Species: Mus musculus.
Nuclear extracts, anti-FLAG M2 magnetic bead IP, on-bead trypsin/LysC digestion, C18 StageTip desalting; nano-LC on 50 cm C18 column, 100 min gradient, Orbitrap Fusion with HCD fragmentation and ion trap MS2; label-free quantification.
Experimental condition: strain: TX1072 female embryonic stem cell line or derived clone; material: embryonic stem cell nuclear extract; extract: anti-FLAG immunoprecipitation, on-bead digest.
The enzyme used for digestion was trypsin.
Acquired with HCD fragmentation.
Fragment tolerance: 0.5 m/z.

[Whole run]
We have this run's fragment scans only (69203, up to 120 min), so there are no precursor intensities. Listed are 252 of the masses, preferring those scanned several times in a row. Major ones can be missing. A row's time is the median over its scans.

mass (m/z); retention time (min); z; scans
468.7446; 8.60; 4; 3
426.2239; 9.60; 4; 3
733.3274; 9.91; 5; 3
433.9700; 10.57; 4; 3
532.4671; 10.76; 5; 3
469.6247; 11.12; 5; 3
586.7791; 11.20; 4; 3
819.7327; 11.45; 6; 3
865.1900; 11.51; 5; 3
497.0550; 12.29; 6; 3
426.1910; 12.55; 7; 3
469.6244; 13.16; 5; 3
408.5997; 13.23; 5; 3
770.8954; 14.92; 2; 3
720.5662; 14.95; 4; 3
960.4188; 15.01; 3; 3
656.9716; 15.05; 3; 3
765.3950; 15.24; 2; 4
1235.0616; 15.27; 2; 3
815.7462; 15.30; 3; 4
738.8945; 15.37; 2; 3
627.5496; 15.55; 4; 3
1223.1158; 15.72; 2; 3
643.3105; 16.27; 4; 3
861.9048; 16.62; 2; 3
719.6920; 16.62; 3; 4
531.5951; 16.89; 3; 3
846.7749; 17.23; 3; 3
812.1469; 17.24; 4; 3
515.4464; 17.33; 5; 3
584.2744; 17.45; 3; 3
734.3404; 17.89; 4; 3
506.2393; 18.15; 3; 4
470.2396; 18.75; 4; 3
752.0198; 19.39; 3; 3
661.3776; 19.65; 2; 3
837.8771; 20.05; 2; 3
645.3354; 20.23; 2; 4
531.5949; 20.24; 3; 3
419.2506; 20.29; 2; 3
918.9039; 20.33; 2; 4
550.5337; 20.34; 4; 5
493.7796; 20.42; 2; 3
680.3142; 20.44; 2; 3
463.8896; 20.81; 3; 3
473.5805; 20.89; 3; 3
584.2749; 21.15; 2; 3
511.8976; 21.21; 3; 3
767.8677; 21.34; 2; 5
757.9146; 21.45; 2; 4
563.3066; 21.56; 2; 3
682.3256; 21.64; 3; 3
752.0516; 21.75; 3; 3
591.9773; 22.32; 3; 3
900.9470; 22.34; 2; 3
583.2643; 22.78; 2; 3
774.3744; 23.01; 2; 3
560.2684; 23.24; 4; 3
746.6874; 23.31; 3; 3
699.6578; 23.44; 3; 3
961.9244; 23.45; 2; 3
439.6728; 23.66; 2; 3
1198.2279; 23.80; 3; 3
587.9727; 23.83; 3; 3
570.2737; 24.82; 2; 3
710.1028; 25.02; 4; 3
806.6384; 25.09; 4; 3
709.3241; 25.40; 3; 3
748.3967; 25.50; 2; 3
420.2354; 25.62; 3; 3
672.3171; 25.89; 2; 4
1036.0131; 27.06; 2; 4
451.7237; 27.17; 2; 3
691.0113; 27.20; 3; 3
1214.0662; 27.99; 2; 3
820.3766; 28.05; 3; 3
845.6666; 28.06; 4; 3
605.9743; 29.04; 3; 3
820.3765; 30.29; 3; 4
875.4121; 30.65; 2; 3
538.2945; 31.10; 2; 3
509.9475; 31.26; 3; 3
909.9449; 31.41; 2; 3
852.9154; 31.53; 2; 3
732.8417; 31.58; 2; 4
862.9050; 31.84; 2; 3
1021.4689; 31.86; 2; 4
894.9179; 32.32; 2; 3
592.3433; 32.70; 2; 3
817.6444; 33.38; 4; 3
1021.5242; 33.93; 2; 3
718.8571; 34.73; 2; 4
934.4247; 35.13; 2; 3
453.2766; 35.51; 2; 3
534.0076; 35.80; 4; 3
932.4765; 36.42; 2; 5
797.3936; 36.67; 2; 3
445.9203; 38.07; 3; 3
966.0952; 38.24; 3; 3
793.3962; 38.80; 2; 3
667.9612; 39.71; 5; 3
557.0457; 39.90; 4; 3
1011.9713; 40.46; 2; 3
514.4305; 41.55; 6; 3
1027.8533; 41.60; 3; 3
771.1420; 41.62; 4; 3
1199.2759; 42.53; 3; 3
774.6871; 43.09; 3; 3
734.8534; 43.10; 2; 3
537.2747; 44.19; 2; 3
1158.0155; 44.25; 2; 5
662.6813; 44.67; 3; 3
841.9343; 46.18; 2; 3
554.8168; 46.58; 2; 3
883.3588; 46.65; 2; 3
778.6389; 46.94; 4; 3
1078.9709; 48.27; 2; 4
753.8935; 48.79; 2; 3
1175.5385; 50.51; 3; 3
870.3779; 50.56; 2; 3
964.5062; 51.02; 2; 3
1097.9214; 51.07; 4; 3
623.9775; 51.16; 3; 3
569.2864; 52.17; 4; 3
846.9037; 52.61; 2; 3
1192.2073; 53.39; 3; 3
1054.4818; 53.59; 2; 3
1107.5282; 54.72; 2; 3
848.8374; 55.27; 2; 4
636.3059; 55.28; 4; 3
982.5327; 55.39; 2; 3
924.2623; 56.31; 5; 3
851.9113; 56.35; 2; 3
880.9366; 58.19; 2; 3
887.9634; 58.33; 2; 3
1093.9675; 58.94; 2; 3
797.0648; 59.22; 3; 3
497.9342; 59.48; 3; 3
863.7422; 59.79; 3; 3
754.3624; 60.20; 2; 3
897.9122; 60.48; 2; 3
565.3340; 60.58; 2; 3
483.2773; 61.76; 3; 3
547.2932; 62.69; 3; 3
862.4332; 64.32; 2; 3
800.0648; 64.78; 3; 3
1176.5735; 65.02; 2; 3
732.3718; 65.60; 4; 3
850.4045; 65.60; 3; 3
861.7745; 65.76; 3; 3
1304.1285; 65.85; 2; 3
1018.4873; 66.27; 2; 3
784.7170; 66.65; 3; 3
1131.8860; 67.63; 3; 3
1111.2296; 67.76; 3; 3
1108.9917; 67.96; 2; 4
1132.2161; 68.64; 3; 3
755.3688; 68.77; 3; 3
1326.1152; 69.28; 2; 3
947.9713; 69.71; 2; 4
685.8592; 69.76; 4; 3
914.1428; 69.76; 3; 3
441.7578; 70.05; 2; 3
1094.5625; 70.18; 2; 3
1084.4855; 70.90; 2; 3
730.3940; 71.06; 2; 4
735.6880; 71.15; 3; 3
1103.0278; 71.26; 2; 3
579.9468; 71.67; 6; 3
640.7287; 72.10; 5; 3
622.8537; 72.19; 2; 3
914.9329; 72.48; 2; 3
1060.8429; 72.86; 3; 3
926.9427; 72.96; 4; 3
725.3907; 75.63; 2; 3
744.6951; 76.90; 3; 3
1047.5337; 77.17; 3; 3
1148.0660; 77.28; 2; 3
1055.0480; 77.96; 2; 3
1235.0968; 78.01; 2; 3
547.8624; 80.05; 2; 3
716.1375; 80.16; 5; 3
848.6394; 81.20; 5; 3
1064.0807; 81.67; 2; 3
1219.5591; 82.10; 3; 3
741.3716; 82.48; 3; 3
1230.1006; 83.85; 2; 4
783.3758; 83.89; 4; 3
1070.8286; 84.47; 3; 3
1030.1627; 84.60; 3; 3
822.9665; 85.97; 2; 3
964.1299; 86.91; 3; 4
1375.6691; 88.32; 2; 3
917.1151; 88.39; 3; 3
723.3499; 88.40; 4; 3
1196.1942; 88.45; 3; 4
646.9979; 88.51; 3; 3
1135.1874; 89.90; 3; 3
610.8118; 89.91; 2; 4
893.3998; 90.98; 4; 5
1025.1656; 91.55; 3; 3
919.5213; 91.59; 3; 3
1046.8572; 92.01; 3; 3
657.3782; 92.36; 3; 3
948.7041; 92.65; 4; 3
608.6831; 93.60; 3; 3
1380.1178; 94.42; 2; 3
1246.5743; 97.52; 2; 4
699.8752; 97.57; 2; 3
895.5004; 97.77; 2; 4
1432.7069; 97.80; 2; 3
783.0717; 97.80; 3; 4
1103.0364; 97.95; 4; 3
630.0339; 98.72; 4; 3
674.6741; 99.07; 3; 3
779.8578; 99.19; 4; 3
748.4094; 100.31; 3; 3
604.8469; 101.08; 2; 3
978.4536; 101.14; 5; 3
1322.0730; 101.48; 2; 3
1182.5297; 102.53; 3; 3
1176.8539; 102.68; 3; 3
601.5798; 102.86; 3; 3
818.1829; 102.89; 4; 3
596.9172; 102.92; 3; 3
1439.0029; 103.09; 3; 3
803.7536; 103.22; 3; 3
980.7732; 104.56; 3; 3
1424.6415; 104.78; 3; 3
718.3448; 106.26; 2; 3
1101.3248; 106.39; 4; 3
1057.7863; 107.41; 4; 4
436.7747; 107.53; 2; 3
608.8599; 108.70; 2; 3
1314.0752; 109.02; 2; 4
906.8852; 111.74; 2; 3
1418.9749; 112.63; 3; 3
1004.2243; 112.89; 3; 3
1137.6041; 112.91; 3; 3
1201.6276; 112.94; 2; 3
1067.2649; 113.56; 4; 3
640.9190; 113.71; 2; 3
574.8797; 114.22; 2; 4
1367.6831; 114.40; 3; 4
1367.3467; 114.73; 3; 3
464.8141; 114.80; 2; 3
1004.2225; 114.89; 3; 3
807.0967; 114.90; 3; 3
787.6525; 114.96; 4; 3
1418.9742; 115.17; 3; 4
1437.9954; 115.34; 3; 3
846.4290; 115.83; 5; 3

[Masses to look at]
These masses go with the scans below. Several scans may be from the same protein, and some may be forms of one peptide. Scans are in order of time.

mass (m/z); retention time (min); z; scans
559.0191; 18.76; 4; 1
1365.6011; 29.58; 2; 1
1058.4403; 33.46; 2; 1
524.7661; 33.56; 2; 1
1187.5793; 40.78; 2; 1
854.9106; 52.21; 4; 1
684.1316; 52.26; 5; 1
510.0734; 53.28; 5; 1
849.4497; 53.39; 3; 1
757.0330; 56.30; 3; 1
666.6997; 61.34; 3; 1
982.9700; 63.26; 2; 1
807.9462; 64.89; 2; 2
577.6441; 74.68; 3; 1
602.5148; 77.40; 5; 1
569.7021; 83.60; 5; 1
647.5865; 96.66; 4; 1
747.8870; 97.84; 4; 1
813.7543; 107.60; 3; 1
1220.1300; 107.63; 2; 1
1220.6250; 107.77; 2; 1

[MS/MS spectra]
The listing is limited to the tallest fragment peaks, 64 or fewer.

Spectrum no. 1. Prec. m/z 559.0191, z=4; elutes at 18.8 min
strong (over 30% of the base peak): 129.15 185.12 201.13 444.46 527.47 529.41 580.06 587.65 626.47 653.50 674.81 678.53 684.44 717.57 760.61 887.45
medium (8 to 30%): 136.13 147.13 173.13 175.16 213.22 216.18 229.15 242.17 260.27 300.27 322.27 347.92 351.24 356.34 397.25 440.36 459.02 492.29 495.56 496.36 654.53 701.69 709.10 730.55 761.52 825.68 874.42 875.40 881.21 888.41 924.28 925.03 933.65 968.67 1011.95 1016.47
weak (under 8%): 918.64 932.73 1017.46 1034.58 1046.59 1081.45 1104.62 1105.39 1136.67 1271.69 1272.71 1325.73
Putative peptide: EAPASQESQFTDRYPEHLK (confidence 99%)
Protein: Thyroid transcription factor 1-associated protein 26 (Ccdc59, Q8R2N0)
Fragment ions: y1-H2O = 129.15, Y immonium = 136.13, y1 = 147.13, a2 = 173.13, b4^2 = 185.12, b2 = 201.13, y2-H2O = 242.17, y2 = 260.27, b4-H2O = 351.24, y3 = 397.25, b10-H2O^2 or y8^2 = 529.41, y9^2 = 580.06, y10^2 = 653.50, y17^3 = 678.53, y11^2 = 717.57, y12^2 = 760.61, y13^2 = 825.68, y15^2 = 932.73, y16^2 = 968.67

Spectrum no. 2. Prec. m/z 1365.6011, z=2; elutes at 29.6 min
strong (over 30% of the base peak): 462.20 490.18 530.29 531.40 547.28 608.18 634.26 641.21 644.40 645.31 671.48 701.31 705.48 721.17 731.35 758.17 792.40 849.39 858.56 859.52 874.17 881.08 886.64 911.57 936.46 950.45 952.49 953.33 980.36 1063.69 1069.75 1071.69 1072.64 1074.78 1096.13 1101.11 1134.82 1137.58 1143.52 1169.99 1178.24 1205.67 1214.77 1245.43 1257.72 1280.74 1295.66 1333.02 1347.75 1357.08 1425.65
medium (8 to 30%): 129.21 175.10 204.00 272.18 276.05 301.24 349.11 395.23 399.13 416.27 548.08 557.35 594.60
Putative peptide: IGSGFLSGGGGPSSSGGSGSGGSSGSASGGSGGGR (confidence 90%)
Protein: Zinc finger protein 281 (Znf281, Q99LI5)
Fragment ions: y1 = 175.10, y3-NH3 = 272.18, y5-NH3 = 416.27, b5 = 462.20, y6 = 490.18, y7 = 547.28, y7 13C = 548.08, b6-H2O = 557.35, y8 = 634.26, y17^2 = 641.21, b7-H2O = 644.40, y9 = 705.48, y10 = 792.40, y11 = 849.39, y12 = 936.46, y15 = 1137.58, y33^2 = 1280.74, y19 = 1425.65

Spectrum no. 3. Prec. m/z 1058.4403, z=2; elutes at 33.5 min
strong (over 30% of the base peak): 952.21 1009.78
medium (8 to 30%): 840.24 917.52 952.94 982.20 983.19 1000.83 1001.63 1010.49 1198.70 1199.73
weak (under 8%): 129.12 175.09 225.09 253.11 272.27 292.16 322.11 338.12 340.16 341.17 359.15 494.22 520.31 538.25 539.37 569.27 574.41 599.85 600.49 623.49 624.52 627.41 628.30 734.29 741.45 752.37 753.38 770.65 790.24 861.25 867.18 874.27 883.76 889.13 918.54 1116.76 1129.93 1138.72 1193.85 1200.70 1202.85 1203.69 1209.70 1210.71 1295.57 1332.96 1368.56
Putative peptide: DHSPTPS(ph)VFNSDEERYR (confidence 50%); else DHSPTPSVFNS(ph)DEERYR (confidence 45%)
Too few site-determining ions to place the modification firmly.
Protein: Pre-mRNA 3'-end-processing factor FIP1 (Fip1l1, Q9D824)
Fragment ions (first sequence): y1 = 175.09, b2 = 253.11, b3-H2O = 322.11, b3 = 340.16, b5 = 538.25, y4 = 623.49, y5 = 752.37, y5 13C = 753.38, y13^2 or y14-H3PO4^2 = 840.24, y14^2 = 889.13, y16-H3PO4^2 = 952.21, y16^2 = 1000.83, parent-H3PO4^2 = 1009.78

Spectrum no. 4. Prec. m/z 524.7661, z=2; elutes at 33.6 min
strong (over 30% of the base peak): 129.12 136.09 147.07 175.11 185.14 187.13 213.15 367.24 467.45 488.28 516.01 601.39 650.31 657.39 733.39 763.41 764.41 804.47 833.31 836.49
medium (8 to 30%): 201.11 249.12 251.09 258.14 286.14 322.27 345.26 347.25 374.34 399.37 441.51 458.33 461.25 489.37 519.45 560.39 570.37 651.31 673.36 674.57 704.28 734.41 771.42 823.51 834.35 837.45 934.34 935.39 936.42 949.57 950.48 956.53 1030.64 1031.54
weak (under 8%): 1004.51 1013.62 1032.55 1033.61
Putative peptide: VWIMQSER (confidence 80%); else something else (confidence 20%)
Protein: C3H1-type domain-containing protein (Zc3h7a, Q3UBH9), if the peptide is right
Fragment ions: y1 = 175.11, a2 = 258.14, b2 = 286.14, b3 = 399.37, parent-H2O^2 = 516.01, y5 = 650.31, y5 13C = 651.31, y6 = 763.41, y6 13C = 764.41, y7 = 949.57

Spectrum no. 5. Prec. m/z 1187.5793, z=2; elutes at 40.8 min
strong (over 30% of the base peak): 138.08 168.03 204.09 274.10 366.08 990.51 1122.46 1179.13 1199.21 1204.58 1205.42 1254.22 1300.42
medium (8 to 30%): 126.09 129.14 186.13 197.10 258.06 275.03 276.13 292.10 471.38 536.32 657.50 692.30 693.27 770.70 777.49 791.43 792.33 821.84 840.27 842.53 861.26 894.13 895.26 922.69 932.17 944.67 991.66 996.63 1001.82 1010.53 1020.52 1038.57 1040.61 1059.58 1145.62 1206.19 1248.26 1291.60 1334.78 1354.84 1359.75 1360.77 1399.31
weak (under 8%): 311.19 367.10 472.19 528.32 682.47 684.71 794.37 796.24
Putative peptide: LLEAEQRAENAETQVGVMEEK (confidence 90%)
Protein: Pleckstrin homology domain-containing family H member 1 (Plekhh1, Q80TI1)
Fragment ions: y1-H2O = 129.14, y2-H2O = 258.06, y2 = 276.13, a5 = 528.32, y4 = 536.32, y6 = 692.30, y6 13C = 693.27, y7 = 791.43, b7 = 840.27, y9 = 1020.52, b9 = 1040.61, y12 = 1334.78, b12 = 1354.84

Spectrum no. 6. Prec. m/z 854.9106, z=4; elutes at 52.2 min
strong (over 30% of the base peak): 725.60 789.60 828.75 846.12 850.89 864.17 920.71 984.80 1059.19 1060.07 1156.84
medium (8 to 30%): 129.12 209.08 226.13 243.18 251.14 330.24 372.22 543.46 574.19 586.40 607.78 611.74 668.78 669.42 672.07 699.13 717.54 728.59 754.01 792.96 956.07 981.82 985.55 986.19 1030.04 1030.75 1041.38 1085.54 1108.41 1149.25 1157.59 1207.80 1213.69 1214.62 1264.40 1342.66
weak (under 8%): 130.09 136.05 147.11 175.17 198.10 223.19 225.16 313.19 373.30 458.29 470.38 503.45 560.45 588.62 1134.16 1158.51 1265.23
Putative peptide: NKSEDSTKDDTDLGALAAEIEGAGAAKEQEPQK (confidence 99%)
Protein: Eukaryotic translation initiation factor 5B (Eif5b, Q05D44)
Fragment ions: y1-H2O = 129.12, y1 = 147.11, b2-H2O = 225.16, b2-NH3 = 226.13, b2 = 243.18, y4^2 = 251.14, b3-NH3 = 313.19, b3 = 330.24, y3 = 372.22, y3 13C = 373.30, b9^2 = 503.45, y10^2 = 543.46, b5 = 574.19, b18^3 or b11^2 = 611.74, b12^2 = 668.78, y13^2 = 672.07, b13^2 = 725.60, y14^2 = 728.59, b14^2 = 754.01, b15^2 = 789.60, y15^2 = 792.96, y16^2 = 828.75, b16^2 = 846.12, y17^2 = 864.17, y18^2 = 920.71, y19^2 = 956.07, b19^2 = 981.82, y20^2 = 984.80, y21^2 = 1041.38, y31^3 = 1059.19, y10 = 1085.54, y23^2 = 1149.25, b23-H2O^2 = 1157.59, y12 = 1213.69, y12 13C = 1214.62, y25^2 = 1264.40, y13 = 1342.66

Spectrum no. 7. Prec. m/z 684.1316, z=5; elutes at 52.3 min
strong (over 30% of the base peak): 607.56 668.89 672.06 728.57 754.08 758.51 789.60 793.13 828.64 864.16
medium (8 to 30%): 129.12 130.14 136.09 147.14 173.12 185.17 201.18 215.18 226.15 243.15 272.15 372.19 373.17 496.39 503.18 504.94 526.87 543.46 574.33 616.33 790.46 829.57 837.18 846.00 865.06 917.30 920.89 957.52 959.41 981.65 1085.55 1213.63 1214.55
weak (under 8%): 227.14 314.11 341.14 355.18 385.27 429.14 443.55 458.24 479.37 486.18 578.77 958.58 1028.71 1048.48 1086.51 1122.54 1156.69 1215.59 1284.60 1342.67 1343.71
Same neutral mass as scan 6, at another charge and at about the same time. Shared peaks include scan 6's y12, y13, y13^2, y14^2, y15^2, y16^2, y17^2 and y18^2.
Putative peptide: NKSEDSTKDDTDLGALAAEIEGAGAAKEQEPQK (confidence 99%)
Protein: Eukaryotic translation initiation factor 5B (Eif5b, Q05D44)
Fragment ions: y1-H2O = 129.12, y1 = 147.14, a2 = 215.18, b2-NH3 = 226.15, b2 = 243.15, y3-NH3 = 355.18, y3 = 372.19, y8^2 = 479.37, b9^2 = 503.18, y10^2 = 543.46, b5 = 574.33, y11^2 = 578.77, y12^2 = 607.56, b12^2 = 668.89, y13^2 = 672.06, y14^2 = 728.57, b14^2 = 754.08, y6 = 758.51, b15^2 = 789.60, y15^2 = 793.13, y16^2 = 828.64, b16^2 = 846.00, y17^2 = 864.16, b18^2 = 917.30, y18^2 = 920.89, y8 = 957.52, y8 13C = 958.58, b19^2 = 981.65, y9 = 1028.71, b31^3 = 1048.48, y10 = 1085.55, y10 13C = 1086.51, y11 = 1156.69, y12 = 1213.63, y12 13C = 1214.55, y13 = 1342.67, y13 13C = 1343.71

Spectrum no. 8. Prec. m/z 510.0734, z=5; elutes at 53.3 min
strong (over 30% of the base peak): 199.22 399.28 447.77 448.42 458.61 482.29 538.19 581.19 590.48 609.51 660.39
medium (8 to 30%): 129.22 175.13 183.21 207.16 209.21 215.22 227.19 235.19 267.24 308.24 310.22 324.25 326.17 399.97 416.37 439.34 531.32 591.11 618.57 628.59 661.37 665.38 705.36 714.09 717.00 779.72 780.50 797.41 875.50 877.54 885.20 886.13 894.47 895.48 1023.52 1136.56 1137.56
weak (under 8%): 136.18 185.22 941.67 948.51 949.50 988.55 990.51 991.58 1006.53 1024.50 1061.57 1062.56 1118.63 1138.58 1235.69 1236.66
Putative peptide: LLTAHELPLDAHVLEPHEDLQR (confidence 99%)
Protein: Splicing factor Cactin (Cactin, Q9CS00)
Fragment ions: y1 = 175.13, a2 = 199.22, b2-H2O = 209.21, b2 = 227.19, b3-H2O = 310.22, b4 = 399.28, y3 = 416.37, y7^2 = 447.77, y11^3 = 458.61, y12^3 = 482.29, y4 = 531.32, y15^3 = 590.48, y10^2 = 618.57, y5 = 660.39, y5 13C = 661.37, b6 = 665.38, y18^3 = 717.00, y13^2 = 779.72, y6 = 797.41, b8 or b16^2 = 875.50, y7-NH3 = 877.54, y15^2 = 885.20, y7 = 894.47, y7 13C = 895.48, y16^2 = 941.67, b9 = 988.55, y8 = 1023.52, y8 13C = 1024.50, y9-H2O = 1118.63, y9 = 1136.56, y9 13C = 1137.56, y10 = 1235.69, y10 13C = 1236.66

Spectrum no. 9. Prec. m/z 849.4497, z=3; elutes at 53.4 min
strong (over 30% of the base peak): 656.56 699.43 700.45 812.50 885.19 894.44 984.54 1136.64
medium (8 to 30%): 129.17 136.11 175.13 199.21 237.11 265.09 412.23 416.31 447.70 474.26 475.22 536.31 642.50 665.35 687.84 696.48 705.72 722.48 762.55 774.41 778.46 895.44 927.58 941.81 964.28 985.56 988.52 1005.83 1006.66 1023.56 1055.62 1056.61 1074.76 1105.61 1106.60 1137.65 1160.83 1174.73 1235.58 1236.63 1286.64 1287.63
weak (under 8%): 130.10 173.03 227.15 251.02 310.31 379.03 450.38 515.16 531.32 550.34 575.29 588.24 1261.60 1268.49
Same neutral mass as scan 8, at another charge and at about the same time. Recurring here: that scan's y4, y7, y7^2, y8, y9, y10, y15^2 and y16^2.
Putative peptide: LLTAHELPLDAHVLEPHEDLQR (confidence 99%)
Protein: Splicing factor Cactin (Cactin, Q9CS00)
Fragment ions: y1 = 175.13, a2 = 199.21, b2 = 227.15, b3-H2O = 310.31, y3 = 416.31, y7^2 = 447.70, y4 = 531.32, b5 = 536.31, b11^2 = 588.24, b12^2 = 656.56, b6 = 665.35, y12^2 = 722.48, b14^2 = 762.55, y20^3 = 774.41, b7 = 778.46, y15^2 = 885.19, y7 = 894.44, y7 13C = 895.44, y16^2 = 941.81, b9 = 988.52, y8 = 1023.56, y18^2 = 1074.76, y9 = 1136.64, y9 13C = 1137.65, y20^2 = 1160.83, b11 = 1174.73, y10 = 1235.58, y10 13C = 1236.63

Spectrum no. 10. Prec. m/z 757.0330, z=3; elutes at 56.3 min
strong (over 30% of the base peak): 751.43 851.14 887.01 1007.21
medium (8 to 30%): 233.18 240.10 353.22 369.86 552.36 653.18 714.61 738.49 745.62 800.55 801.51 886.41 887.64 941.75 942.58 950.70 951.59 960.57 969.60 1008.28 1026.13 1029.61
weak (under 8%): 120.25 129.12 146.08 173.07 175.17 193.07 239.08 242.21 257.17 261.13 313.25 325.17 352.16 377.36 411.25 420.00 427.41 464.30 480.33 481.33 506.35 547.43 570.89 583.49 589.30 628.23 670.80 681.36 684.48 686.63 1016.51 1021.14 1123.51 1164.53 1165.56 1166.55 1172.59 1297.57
Putative peptide: QQLQATGDASESAEDIFFRR (confidence 99%)
Protein: Splicing factor Cactin (Cactin, Q9CS00)
Fragment ions: F immonium = 120.25, y1 = 175.17, b2-H2O = 239.08, b2-NH3 or y3^2 = 240.10, b2 = 257.17, b3-H2O = 352.16, b3-NH3 = 353.22, y5^2 = 369.86, y6^2 = 427.41, b4-H2O = 480.33, b4-NH3 = 481.33, b5-NH3 = 552.36, y9^2 = 570.89, b6-NH3 = 653.18, y12^2 or y19^3 = 714.61, y5 = 738.49, parent-H2O^3 = 751.43, y14^2 = 800.55, y15^2 = 851.14, y16^2 = 886.41, y17-H2O^2 or y17-NH3^2 = 941.75, y17^2 = 950.70, y18^2 = 1007.21, y9-NH3 = 1123.51

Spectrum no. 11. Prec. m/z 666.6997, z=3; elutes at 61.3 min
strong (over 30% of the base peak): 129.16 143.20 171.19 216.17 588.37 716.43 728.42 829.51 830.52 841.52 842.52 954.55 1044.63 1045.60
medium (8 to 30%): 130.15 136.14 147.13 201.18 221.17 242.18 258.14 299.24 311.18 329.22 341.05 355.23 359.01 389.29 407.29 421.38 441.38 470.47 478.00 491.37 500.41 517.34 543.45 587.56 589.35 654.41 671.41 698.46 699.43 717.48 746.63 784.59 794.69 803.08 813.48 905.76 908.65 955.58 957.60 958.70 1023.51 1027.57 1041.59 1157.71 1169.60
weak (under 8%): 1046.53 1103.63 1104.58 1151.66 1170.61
Putative peptide: AVQGKDELISQLQAQLEK (confidence 99%)
Protein: Pleckstrin homology domain-containing family H member 1 (Plekhh1, Q80TI1)
Fragment ions: y1-H2O = 129.16, a2 = 143.20, y1 = 147.13, b2 = 171.19, y2-H2O = 258.14, b3 = 299.24, y3 = 389.29, b8^2 = 421.38, b9^2 = 478.00, y4 = 517.34, y5 = 588.37, y5 13C = 589.35, y6-H2O = 698.46, y6-NH3 = 699.43, y6 = 716.43, y6 13C = 717.48, b7 = 728.42, y7 = 829.51, y7 13C = 830.52, b8 = 841.52, b8 13C = 842.52, b9 = 954.55, b9 13C = 955.58, y8 = 957.60, y9-NH3 = 1027.57, b10 = 1041.59, y9 = 1044.63, y9 13C = 1045.60, b11-H2O = 1151.66, y10 = 1157.71, b11 = 1169.60, b11 13C = 1170.61

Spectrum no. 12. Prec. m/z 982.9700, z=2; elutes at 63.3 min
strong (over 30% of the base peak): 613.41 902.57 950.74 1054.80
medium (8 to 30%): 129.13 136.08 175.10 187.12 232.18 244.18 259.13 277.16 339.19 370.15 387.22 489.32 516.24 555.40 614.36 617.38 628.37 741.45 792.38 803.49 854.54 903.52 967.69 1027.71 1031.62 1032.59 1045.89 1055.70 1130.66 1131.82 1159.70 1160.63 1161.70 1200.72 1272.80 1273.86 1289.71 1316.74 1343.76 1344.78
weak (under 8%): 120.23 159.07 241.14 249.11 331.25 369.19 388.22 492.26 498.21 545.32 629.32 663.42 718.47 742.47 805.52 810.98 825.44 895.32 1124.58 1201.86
Putative peptide: M(ox)TDQEAIQDLWQWRK as its M+1 isotope (confidence 85%); else something else (confidence 15%)
Protein: Nucleophosmin (Npm1, Q61937)
Fragment ions: a1 = 120.23, y1-H2O = 129.13, W immonium = 159.07, b2-NH3 = 232.18, b2 = 249.11, y3 = 489.32, b4 = 492.26, y4 = 617.38, y10-H2O^2 = 663.42, y5 = 803.49, b7 = 805.52, y7 = 1031.62, y7 13C = 1032.59, y8 = 1159.70, y9 = 1272.80, y9 13C = 1273.86, y10 = 1343.76

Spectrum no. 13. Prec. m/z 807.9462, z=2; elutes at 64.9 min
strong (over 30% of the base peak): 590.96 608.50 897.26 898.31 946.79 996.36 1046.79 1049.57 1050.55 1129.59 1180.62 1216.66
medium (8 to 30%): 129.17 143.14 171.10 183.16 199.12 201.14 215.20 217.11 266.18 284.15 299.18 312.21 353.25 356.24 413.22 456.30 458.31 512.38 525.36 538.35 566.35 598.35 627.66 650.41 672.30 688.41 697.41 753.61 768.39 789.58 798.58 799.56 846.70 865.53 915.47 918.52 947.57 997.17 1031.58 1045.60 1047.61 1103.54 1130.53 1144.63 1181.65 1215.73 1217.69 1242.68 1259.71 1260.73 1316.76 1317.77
Putative peptide: LGQGPLPSPAVHVTEL (confidence 99%)
Protein: Wilms tumor protein 1-interacting protein (Wtip, Q7TQJ8)
Fragment ions: a2 = 143.14, b2 = 171.10, b3 = 299.18, b4 = 356.24, y10^2 = 525.36, a6 = 538.35, b6 = 566.35, y5 = 598.35, y6 = 697.41, y7 = 768.39, y8 = 865.53, b10 = 918.52, y10-H2O = 1031.58, y10 = 1049.57, y10 13C = 1050.55, y11-H2O = 1144.63, y12 = 1259.71, y12 13C = 1260.73, y13 = 1316.76, y13 13C = 1317.77

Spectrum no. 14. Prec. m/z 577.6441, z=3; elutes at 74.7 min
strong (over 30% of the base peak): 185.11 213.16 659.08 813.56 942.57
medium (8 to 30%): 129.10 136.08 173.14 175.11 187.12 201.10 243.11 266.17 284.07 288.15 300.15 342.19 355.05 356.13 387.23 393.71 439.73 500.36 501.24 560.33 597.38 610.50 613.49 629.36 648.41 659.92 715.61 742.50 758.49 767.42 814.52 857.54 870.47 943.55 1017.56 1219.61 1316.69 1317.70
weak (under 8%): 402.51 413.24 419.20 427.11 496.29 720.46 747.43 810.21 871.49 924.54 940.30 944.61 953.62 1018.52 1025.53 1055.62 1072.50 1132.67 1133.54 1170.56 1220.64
Putative peptide: LSTLPSDFCGLTHLVK (confidence 99%)
Protein: Leucine-rich repeat-containing protein 59 (Lrrc59, Q922Q8)
Fragment ions: y1-H2O = 129.10, a2 = 173.14, b2 = 201.10, b3-H2O = 284.07, y3-NH3 = 342.19, a4 = 387.23, y12^3 = 439.73, y4 = 496.29, y9-H2O^2 = 500.36, y5 = 597.38, y11^2 = 610.50, y12^2 = 659.08, y13^2 = 715.61, y7 = 767.42, y8 = 870.47, y9 = 1017.56, y9 13C = 1018.52, y10 = 1132.67, y10 13C = 1133.54, y11 = 1219.61, y11 13C = 1220.64, y12 = 1316.69, y12 13C = 1317.70

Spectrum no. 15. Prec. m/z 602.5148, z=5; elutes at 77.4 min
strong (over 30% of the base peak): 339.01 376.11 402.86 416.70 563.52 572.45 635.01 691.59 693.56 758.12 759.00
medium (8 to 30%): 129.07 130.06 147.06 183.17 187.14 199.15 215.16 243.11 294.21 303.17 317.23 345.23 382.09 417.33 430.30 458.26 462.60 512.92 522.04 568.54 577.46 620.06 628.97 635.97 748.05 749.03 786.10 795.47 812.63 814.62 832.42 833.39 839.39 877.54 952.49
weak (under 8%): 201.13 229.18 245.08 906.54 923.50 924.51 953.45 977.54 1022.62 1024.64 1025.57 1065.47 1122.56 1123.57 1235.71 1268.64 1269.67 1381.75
Putative peptide: HQRGDTHPLTLEEILDETQHLDIGLK (confidence 99%)
Protein: General transcription factor IIE subunit 2 (Gtf2e2, Q9D902)
Fragment ions: y1-H2O = 129.07, y1 = 147.06, y2-NH3 = 243.11, y3 = 317.23, b7^2 = 416.70, y4 = 430.30, y9^2 or b9-H2O^2 = 512.92, b9^2 = 522.04, b10^2 = 572.45, y10^2 = 577.46, b11^2 = 628.97, y11^2 = 635.01, y12^2 = 691.59, b12^2 = 693.56, y13^2 = 748.05, b13-H2O^2 = 749.03, b13^2 = 758.12, y7 = 795.47, y14^2 = 812.63, b14^2 = 814.62, b7 = 832.42, b7 13C = 833.39, y8-NH3 = 906.54, y8 = 923.50, y9 = 1024.64, y11 = 1268.64, y11 13C = 1269.67, y12 = 1381.75

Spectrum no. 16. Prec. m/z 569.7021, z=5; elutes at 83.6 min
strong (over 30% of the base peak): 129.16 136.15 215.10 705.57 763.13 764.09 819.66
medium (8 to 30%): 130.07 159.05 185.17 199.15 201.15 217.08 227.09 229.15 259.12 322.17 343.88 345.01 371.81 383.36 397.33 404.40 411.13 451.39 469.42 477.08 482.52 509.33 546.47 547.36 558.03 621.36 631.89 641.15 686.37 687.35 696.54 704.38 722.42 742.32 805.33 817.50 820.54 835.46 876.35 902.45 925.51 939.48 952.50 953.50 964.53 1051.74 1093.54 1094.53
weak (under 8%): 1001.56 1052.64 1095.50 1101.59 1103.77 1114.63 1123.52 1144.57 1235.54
Putative peptide: GDTHPLTLEEILDETQHLDIGLKQK as its M+1 isotope (confidence 95%)
Protein: General transcription factor IIE subunit 2 (Gtf2e2, Q9D902)
Fragment ions: y1-H2O = 129.16, y6^2 = 343.88, b4 = 411.13, b10^2 = 547.36, b6 = 621.36, y11^2 = 641.15, y6 = 686.37, y12-H2O^2 = 696.54, b7-H2O = 704.38, y12^2 = 705.57, b7 = 722.42, y13^2 = 763.13, b8-H2O = 817.50, y14^2 = 819.66, b8 = 835.46, y15^2 = 876.35, b9 = 964.53, y9 = 1051.74, b10 = 1093.54, b10 13C = 1094.53

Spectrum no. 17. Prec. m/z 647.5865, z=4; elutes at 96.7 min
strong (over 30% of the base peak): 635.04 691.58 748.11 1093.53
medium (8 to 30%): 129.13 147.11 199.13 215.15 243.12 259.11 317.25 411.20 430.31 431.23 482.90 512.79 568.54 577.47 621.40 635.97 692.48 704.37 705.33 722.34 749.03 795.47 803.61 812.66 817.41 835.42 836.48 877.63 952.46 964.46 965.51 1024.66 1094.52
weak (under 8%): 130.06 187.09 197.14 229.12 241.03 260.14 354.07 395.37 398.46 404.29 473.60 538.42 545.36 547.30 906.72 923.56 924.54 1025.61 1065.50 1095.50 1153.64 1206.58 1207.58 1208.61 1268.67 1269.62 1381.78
Relative to scan 15, this peptide measures about 421.22 Da lighter. Shared peaks include that scan's y9, y10^2, y11, y11^2, y12, y12^2, y13^2 and y14^2. Shifted by that mass, divided by the ion's charge: that scan's b7 to 411.20 (b4 here), b12^2 to 482.90 (b9^2 here), b13^2 to 547.30 (b10^2 here).
Putative peptide: GDTHPLTLEEILDETQHLDIGLK (confidence 99%)
Protein: General transcription factor IIE subunit 2 (Gtf2e2, Q9D902)
Fragment ions: y1-H2O = 129.13, y1 = 147.11, y2-NH3 = 243.12, y3 = 317.25, y7^2 = 398.46, b4 = 411.20, y4 = 430.31, y4 13C = 431.23, b9^2 = 482.90, y9^2 = 512.79, y5 = 545.36, b10^2 = 547.30, y10^2 = 577.47, b6 = 621.40, y11^2 = 635.04, y12^2 = 691.58, b7-H2O = 704.37, b7-H2O 13C = 705.33, b7 = 722.34, y13^2 = 748.11, y7 = 795.47, y14-H2O^2 = 803.61, y14^2 = 812.66, b8-H2O = 817.41, b8 = 835.42, b8 13C = 836.48, y8 = 923.56, b9 = 964.46, y9 = 1024.66, y9 13C = 1025.61, a10 = 1065.50, b10 = 1093.53, b10 13C = 1094.52, y10 = 1153.64, b11 = 1206.58, b11 13C = 1207.58, y11 = 1268.67, y11 13C = 1269.62, y12 = 1381.78

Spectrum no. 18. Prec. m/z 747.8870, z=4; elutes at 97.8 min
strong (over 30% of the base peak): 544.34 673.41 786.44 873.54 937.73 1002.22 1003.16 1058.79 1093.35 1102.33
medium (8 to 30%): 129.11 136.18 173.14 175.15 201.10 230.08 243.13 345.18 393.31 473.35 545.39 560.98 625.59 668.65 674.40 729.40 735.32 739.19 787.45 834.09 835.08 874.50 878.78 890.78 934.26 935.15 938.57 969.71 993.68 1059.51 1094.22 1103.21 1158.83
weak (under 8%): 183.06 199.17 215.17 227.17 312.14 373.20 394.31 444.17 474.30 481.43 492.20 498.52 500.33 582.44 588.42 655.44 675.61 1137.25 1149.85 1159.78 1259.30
Putative peptide: KKQDFDENDILRELEELSLEAQGIR (confidence 99%)
Protein: Eukaryotic translation initiation factor 5B (Eif5b, Q05D44)
Fragment ions: b2^2 = 129.11, y3^2 = 173.14, y1 = 175.15, y3 = 345.18, y4 = 473.35, y4 13C = 474.30, b4 = 500.33, y5 = 544.34, y5 13C = 545.39, b9^2 = 560.98, b15^3 = 625.59, y6-H2O = 655.44, b16^3 = 668.65, y6 = 673.41, y6 13C = 674.40, y7 = 786.44, y7 13C = 787.45, y8 = 873.54, y8 13C = 874.50, y15^2 = 878.78, b15^2 = 937.73, b16^2 = 1002.22, b17^2 = 1058.79, b18-H2O^2 = 1093.35, b18^2 = 1102.33, b19-H2O^2 = 1149.85, b19^2 = 1158.83

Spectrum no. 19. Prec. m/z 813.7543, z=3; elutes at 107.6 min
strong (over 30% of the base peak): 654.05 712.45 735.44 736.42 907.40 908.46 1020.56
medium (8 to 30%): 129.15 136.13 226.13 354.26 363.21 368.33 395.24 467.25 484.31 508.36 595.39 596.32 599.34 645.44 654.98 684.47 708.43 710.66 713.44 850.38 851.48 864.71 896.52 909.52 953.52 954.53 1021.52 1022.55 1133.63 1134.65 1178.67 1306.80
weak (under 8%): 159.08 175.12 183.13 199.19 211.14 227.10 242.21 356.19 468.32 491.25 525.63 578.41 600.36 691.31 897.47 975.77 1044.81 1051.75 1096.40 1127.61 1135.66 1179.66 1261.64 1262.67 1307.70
Putative peptide: IPSPIGFPSGPQQLLGDPFQGMR (confidence 99%)
Protein: Eukaryotic translation initiation factor 4E transporter (Eif4enif1, Q9EST3)
Fragment ions: y1 = 175.12, a2 = 183.13, b2 = 211.14, y3 = 363.21, y6^2 = 368.33, b4 = 395.24, y4 = 491.25, b5 = 508.36, b13^2 = 654.05, a7 = 684.47, b14^2 = 710.66, b7 = 712.45, b7 13C = 713.44, y6 = 735.44, y6 13C = 736.42, y7 = 850.38, y7 13C = 851.48, y16^2 = 864.71, b9 = 896.52, b9 13C = 897.47, y8 = 907.40, y8 13C = 908.46, b10 = 953.52, b10 13C = 954.53, y9 = 1020.56, y9 13C = 1021.52, y10 = 1133.63, y10 13C = 1134.65, b12 = 1178.67, b12 13C = 1179.66, y11 = 1261.64, y11 13C = 1262.67, b13 = 1306.80, b13 13C = 1307.70

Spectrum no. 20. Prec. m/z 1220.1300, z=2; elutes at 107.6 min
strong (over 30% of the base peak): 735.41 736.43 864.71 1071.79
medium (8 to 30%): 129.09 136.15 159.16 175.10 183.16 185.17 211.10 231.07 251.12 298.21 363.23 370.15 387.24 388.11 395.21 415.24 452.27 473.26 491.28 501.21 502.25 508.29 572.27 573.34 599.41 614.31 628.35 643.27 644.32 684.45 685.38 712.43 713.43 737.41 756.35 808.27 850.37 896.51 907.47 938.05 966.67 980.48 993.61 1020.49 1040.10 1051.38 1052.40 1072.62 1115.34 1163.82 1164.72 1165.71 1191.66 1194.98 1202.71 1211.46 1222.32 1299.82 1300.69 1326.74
The same neutral mass as scan 19, in a different charge state and at about the same time. Recurring here: that scan's y1, y3, y4, y6, y7, y8, y9 and y16^2.
Putative peptide: IPSPIGFPSGPQQLLGDPFQGMR (confidence 99%)
Protein: Eukaryotic translation initiation factor 4E transporter (Eif4enif1, Q9EST3)
Fragment ions: y1 = 175.10, a2 = 183.16, b2 = 211.10, b3 = 298.21, y3 = 363.23, b4 = 395.21, y4-H2O = 473.26, y4 = 491.28, b5 = 508.29, a7 = 684.45, b7 = 712.43, b7 13C = 713.43, y6 = 735.41, y6 13C = 736.43, y7 = 850.37, y16^2 = 864.71, b9 = 896.51, y8 = 907.47, y17^2 = 938.05, y18^2 = 966.67, y9 = 1020.49, y20^2 = 1071.79, y21^2 = 1115.34, y22^2 = 1163.82

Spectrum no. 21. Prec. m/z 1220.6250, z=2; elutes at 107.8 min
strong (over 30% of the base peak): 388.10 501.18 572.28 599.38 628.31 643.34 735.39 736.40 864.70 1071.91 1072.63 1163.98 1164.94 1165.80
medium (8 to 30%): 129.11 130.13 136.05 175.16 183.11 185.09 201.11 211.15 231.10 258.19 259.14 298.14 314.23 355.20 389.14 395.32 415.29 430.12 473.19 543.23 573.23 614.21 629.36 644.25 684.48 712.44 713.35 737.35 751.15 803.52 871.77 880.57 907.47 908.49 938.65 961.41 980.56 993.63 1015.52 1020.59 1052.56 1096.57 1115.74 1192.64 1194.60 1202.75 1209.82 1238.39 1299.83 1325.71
Putative peptide: IPSPIGFPSGPQ(deam)QLLGDPFQGMR (confidence 40%); else IPSPIGFPSGPQQ(deam)LLGDPFQGMR (confidence 30%); else IPSPIGFPSGPQQLLGDPFQGMR as its M+1 isotope (confidence 10%); else something else (confidence 20%)
Protein: Eukaryotic translation initiation factor 4E transporter (Eif4enif1, Q9EST3), if the peptide is right
Fragment ions (first sequence): y1 = 175.16, a2 = 183.11, b2 = 211.15, b3 = 298.14, b4 = 395.32, y4-H2O = 473.19, a7 = 684.48, b7 = 712.44, y6 = 735.39, y6 13C = 736.40, y16^2 = 864.70, y8 = 907.47, y17^2 = 938.65, y9 = 1020.59, y20^2 = 1071.91, y22^2 = 1163.98

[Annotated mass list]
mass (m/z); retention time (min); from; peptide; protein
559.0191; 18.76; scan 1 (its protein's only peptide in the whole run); EAPASQESQFTDRYPEHLK; Ccdc59 (rests on one peptide)
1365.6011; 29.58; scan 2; IGSGFLSGGGGPSSSGGSGSGGSSGSASGGSGGGR; Znf281
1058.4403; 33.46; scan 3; DHSPTPS(ph)VFNSDEERYR (site uncertain); Fip1l1
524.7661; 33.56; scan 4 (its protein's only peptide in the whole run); VWIMQSER (uncertain); Zc3h7a, if the peptide is right (rests on one peptide)
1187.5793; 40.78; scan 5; LLEAEQRAENAETQVGVMEEK; Plekhh1
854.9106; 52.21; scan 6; NKSEDSTKDDTDLGALAAEIEGAGAAKEQEPQK; Eif5b
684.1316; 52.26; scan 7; NKSEDSTKDDTDLGALAAEIEGAGAAKEQEPQK; Eif5b
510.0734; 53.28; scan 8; LLTAHELPLDAHVLEPHEDLQR; Cactin
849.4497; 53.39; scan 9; LLTAHELPLDAHVLEPHEDLQR; Cactin
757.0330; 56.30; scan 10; QQLQATGDASESAEDIFFRR; Cactin
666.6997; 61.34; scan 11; AVQGKDELISQLQAQLEK; Plekhh1
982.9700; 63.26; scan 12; M(ox)TDQEAIQDLWQWRK as its M+1 isotope; Npm1
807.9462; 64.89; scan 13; LGQGPLPSPAVHVTEL; Wtip
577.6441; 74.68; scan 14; LSTLPSDFCGLTHLVK; Lrrc59
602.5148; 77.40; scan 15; HQRGDTHPLTLEEILDETQHLDIGLK; Gtf2e2
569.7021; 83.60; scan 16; GDTHPLTLEEILDETQHLDIGLKQK as its M+1 isotope; Gtf2e2
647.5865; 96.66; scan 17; GDTHPLTLEEILDETQHLDIGLK; Gtf2e2
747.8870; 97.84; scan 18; KKQDFDENDILRELEELSLEAQGIR; Eif5b
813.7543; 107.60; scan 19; IPSPIGFPSGPQQLLGDPFQGMR; Eif4enif1
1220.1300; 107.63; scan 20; IPSPIGFPSGPQQLLGDPFQGMR; Eif4enif1
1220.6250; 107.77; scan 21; IPSPIGFPSGPQ(deam)QLLGDPFQGMR (only a guess); Eif4enif1, if the peptide is right

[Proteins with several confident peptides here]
- Scans 5 and 11: 2 peptides of Pleckstrin homology domain-containing family H member 1 (Plekhh1, Q80TI1). These scans cover residues 49-69 and 94-111 of its 1356 residues.
- Scans 6, 7 and 18: 2 peptides of Eukaryotic translation initiation factor 5B (Eif5b, Q05D44). These scans cover residues 7-39 and 49-73 of its 1216 residues.
- Scans 8, 9 and 10: 2 peptides of Splicing factor Cactin (Cactin, Q9CS00). These scans cover residues 577-598 and 604-623 of its 772 residues.
- Scans 15, 16 and 17: 3 peptides of General transcription factor IIE subunit 2 (Gtf2e2, Q9D902). These scans cover residues 90-117 of its 292 residues.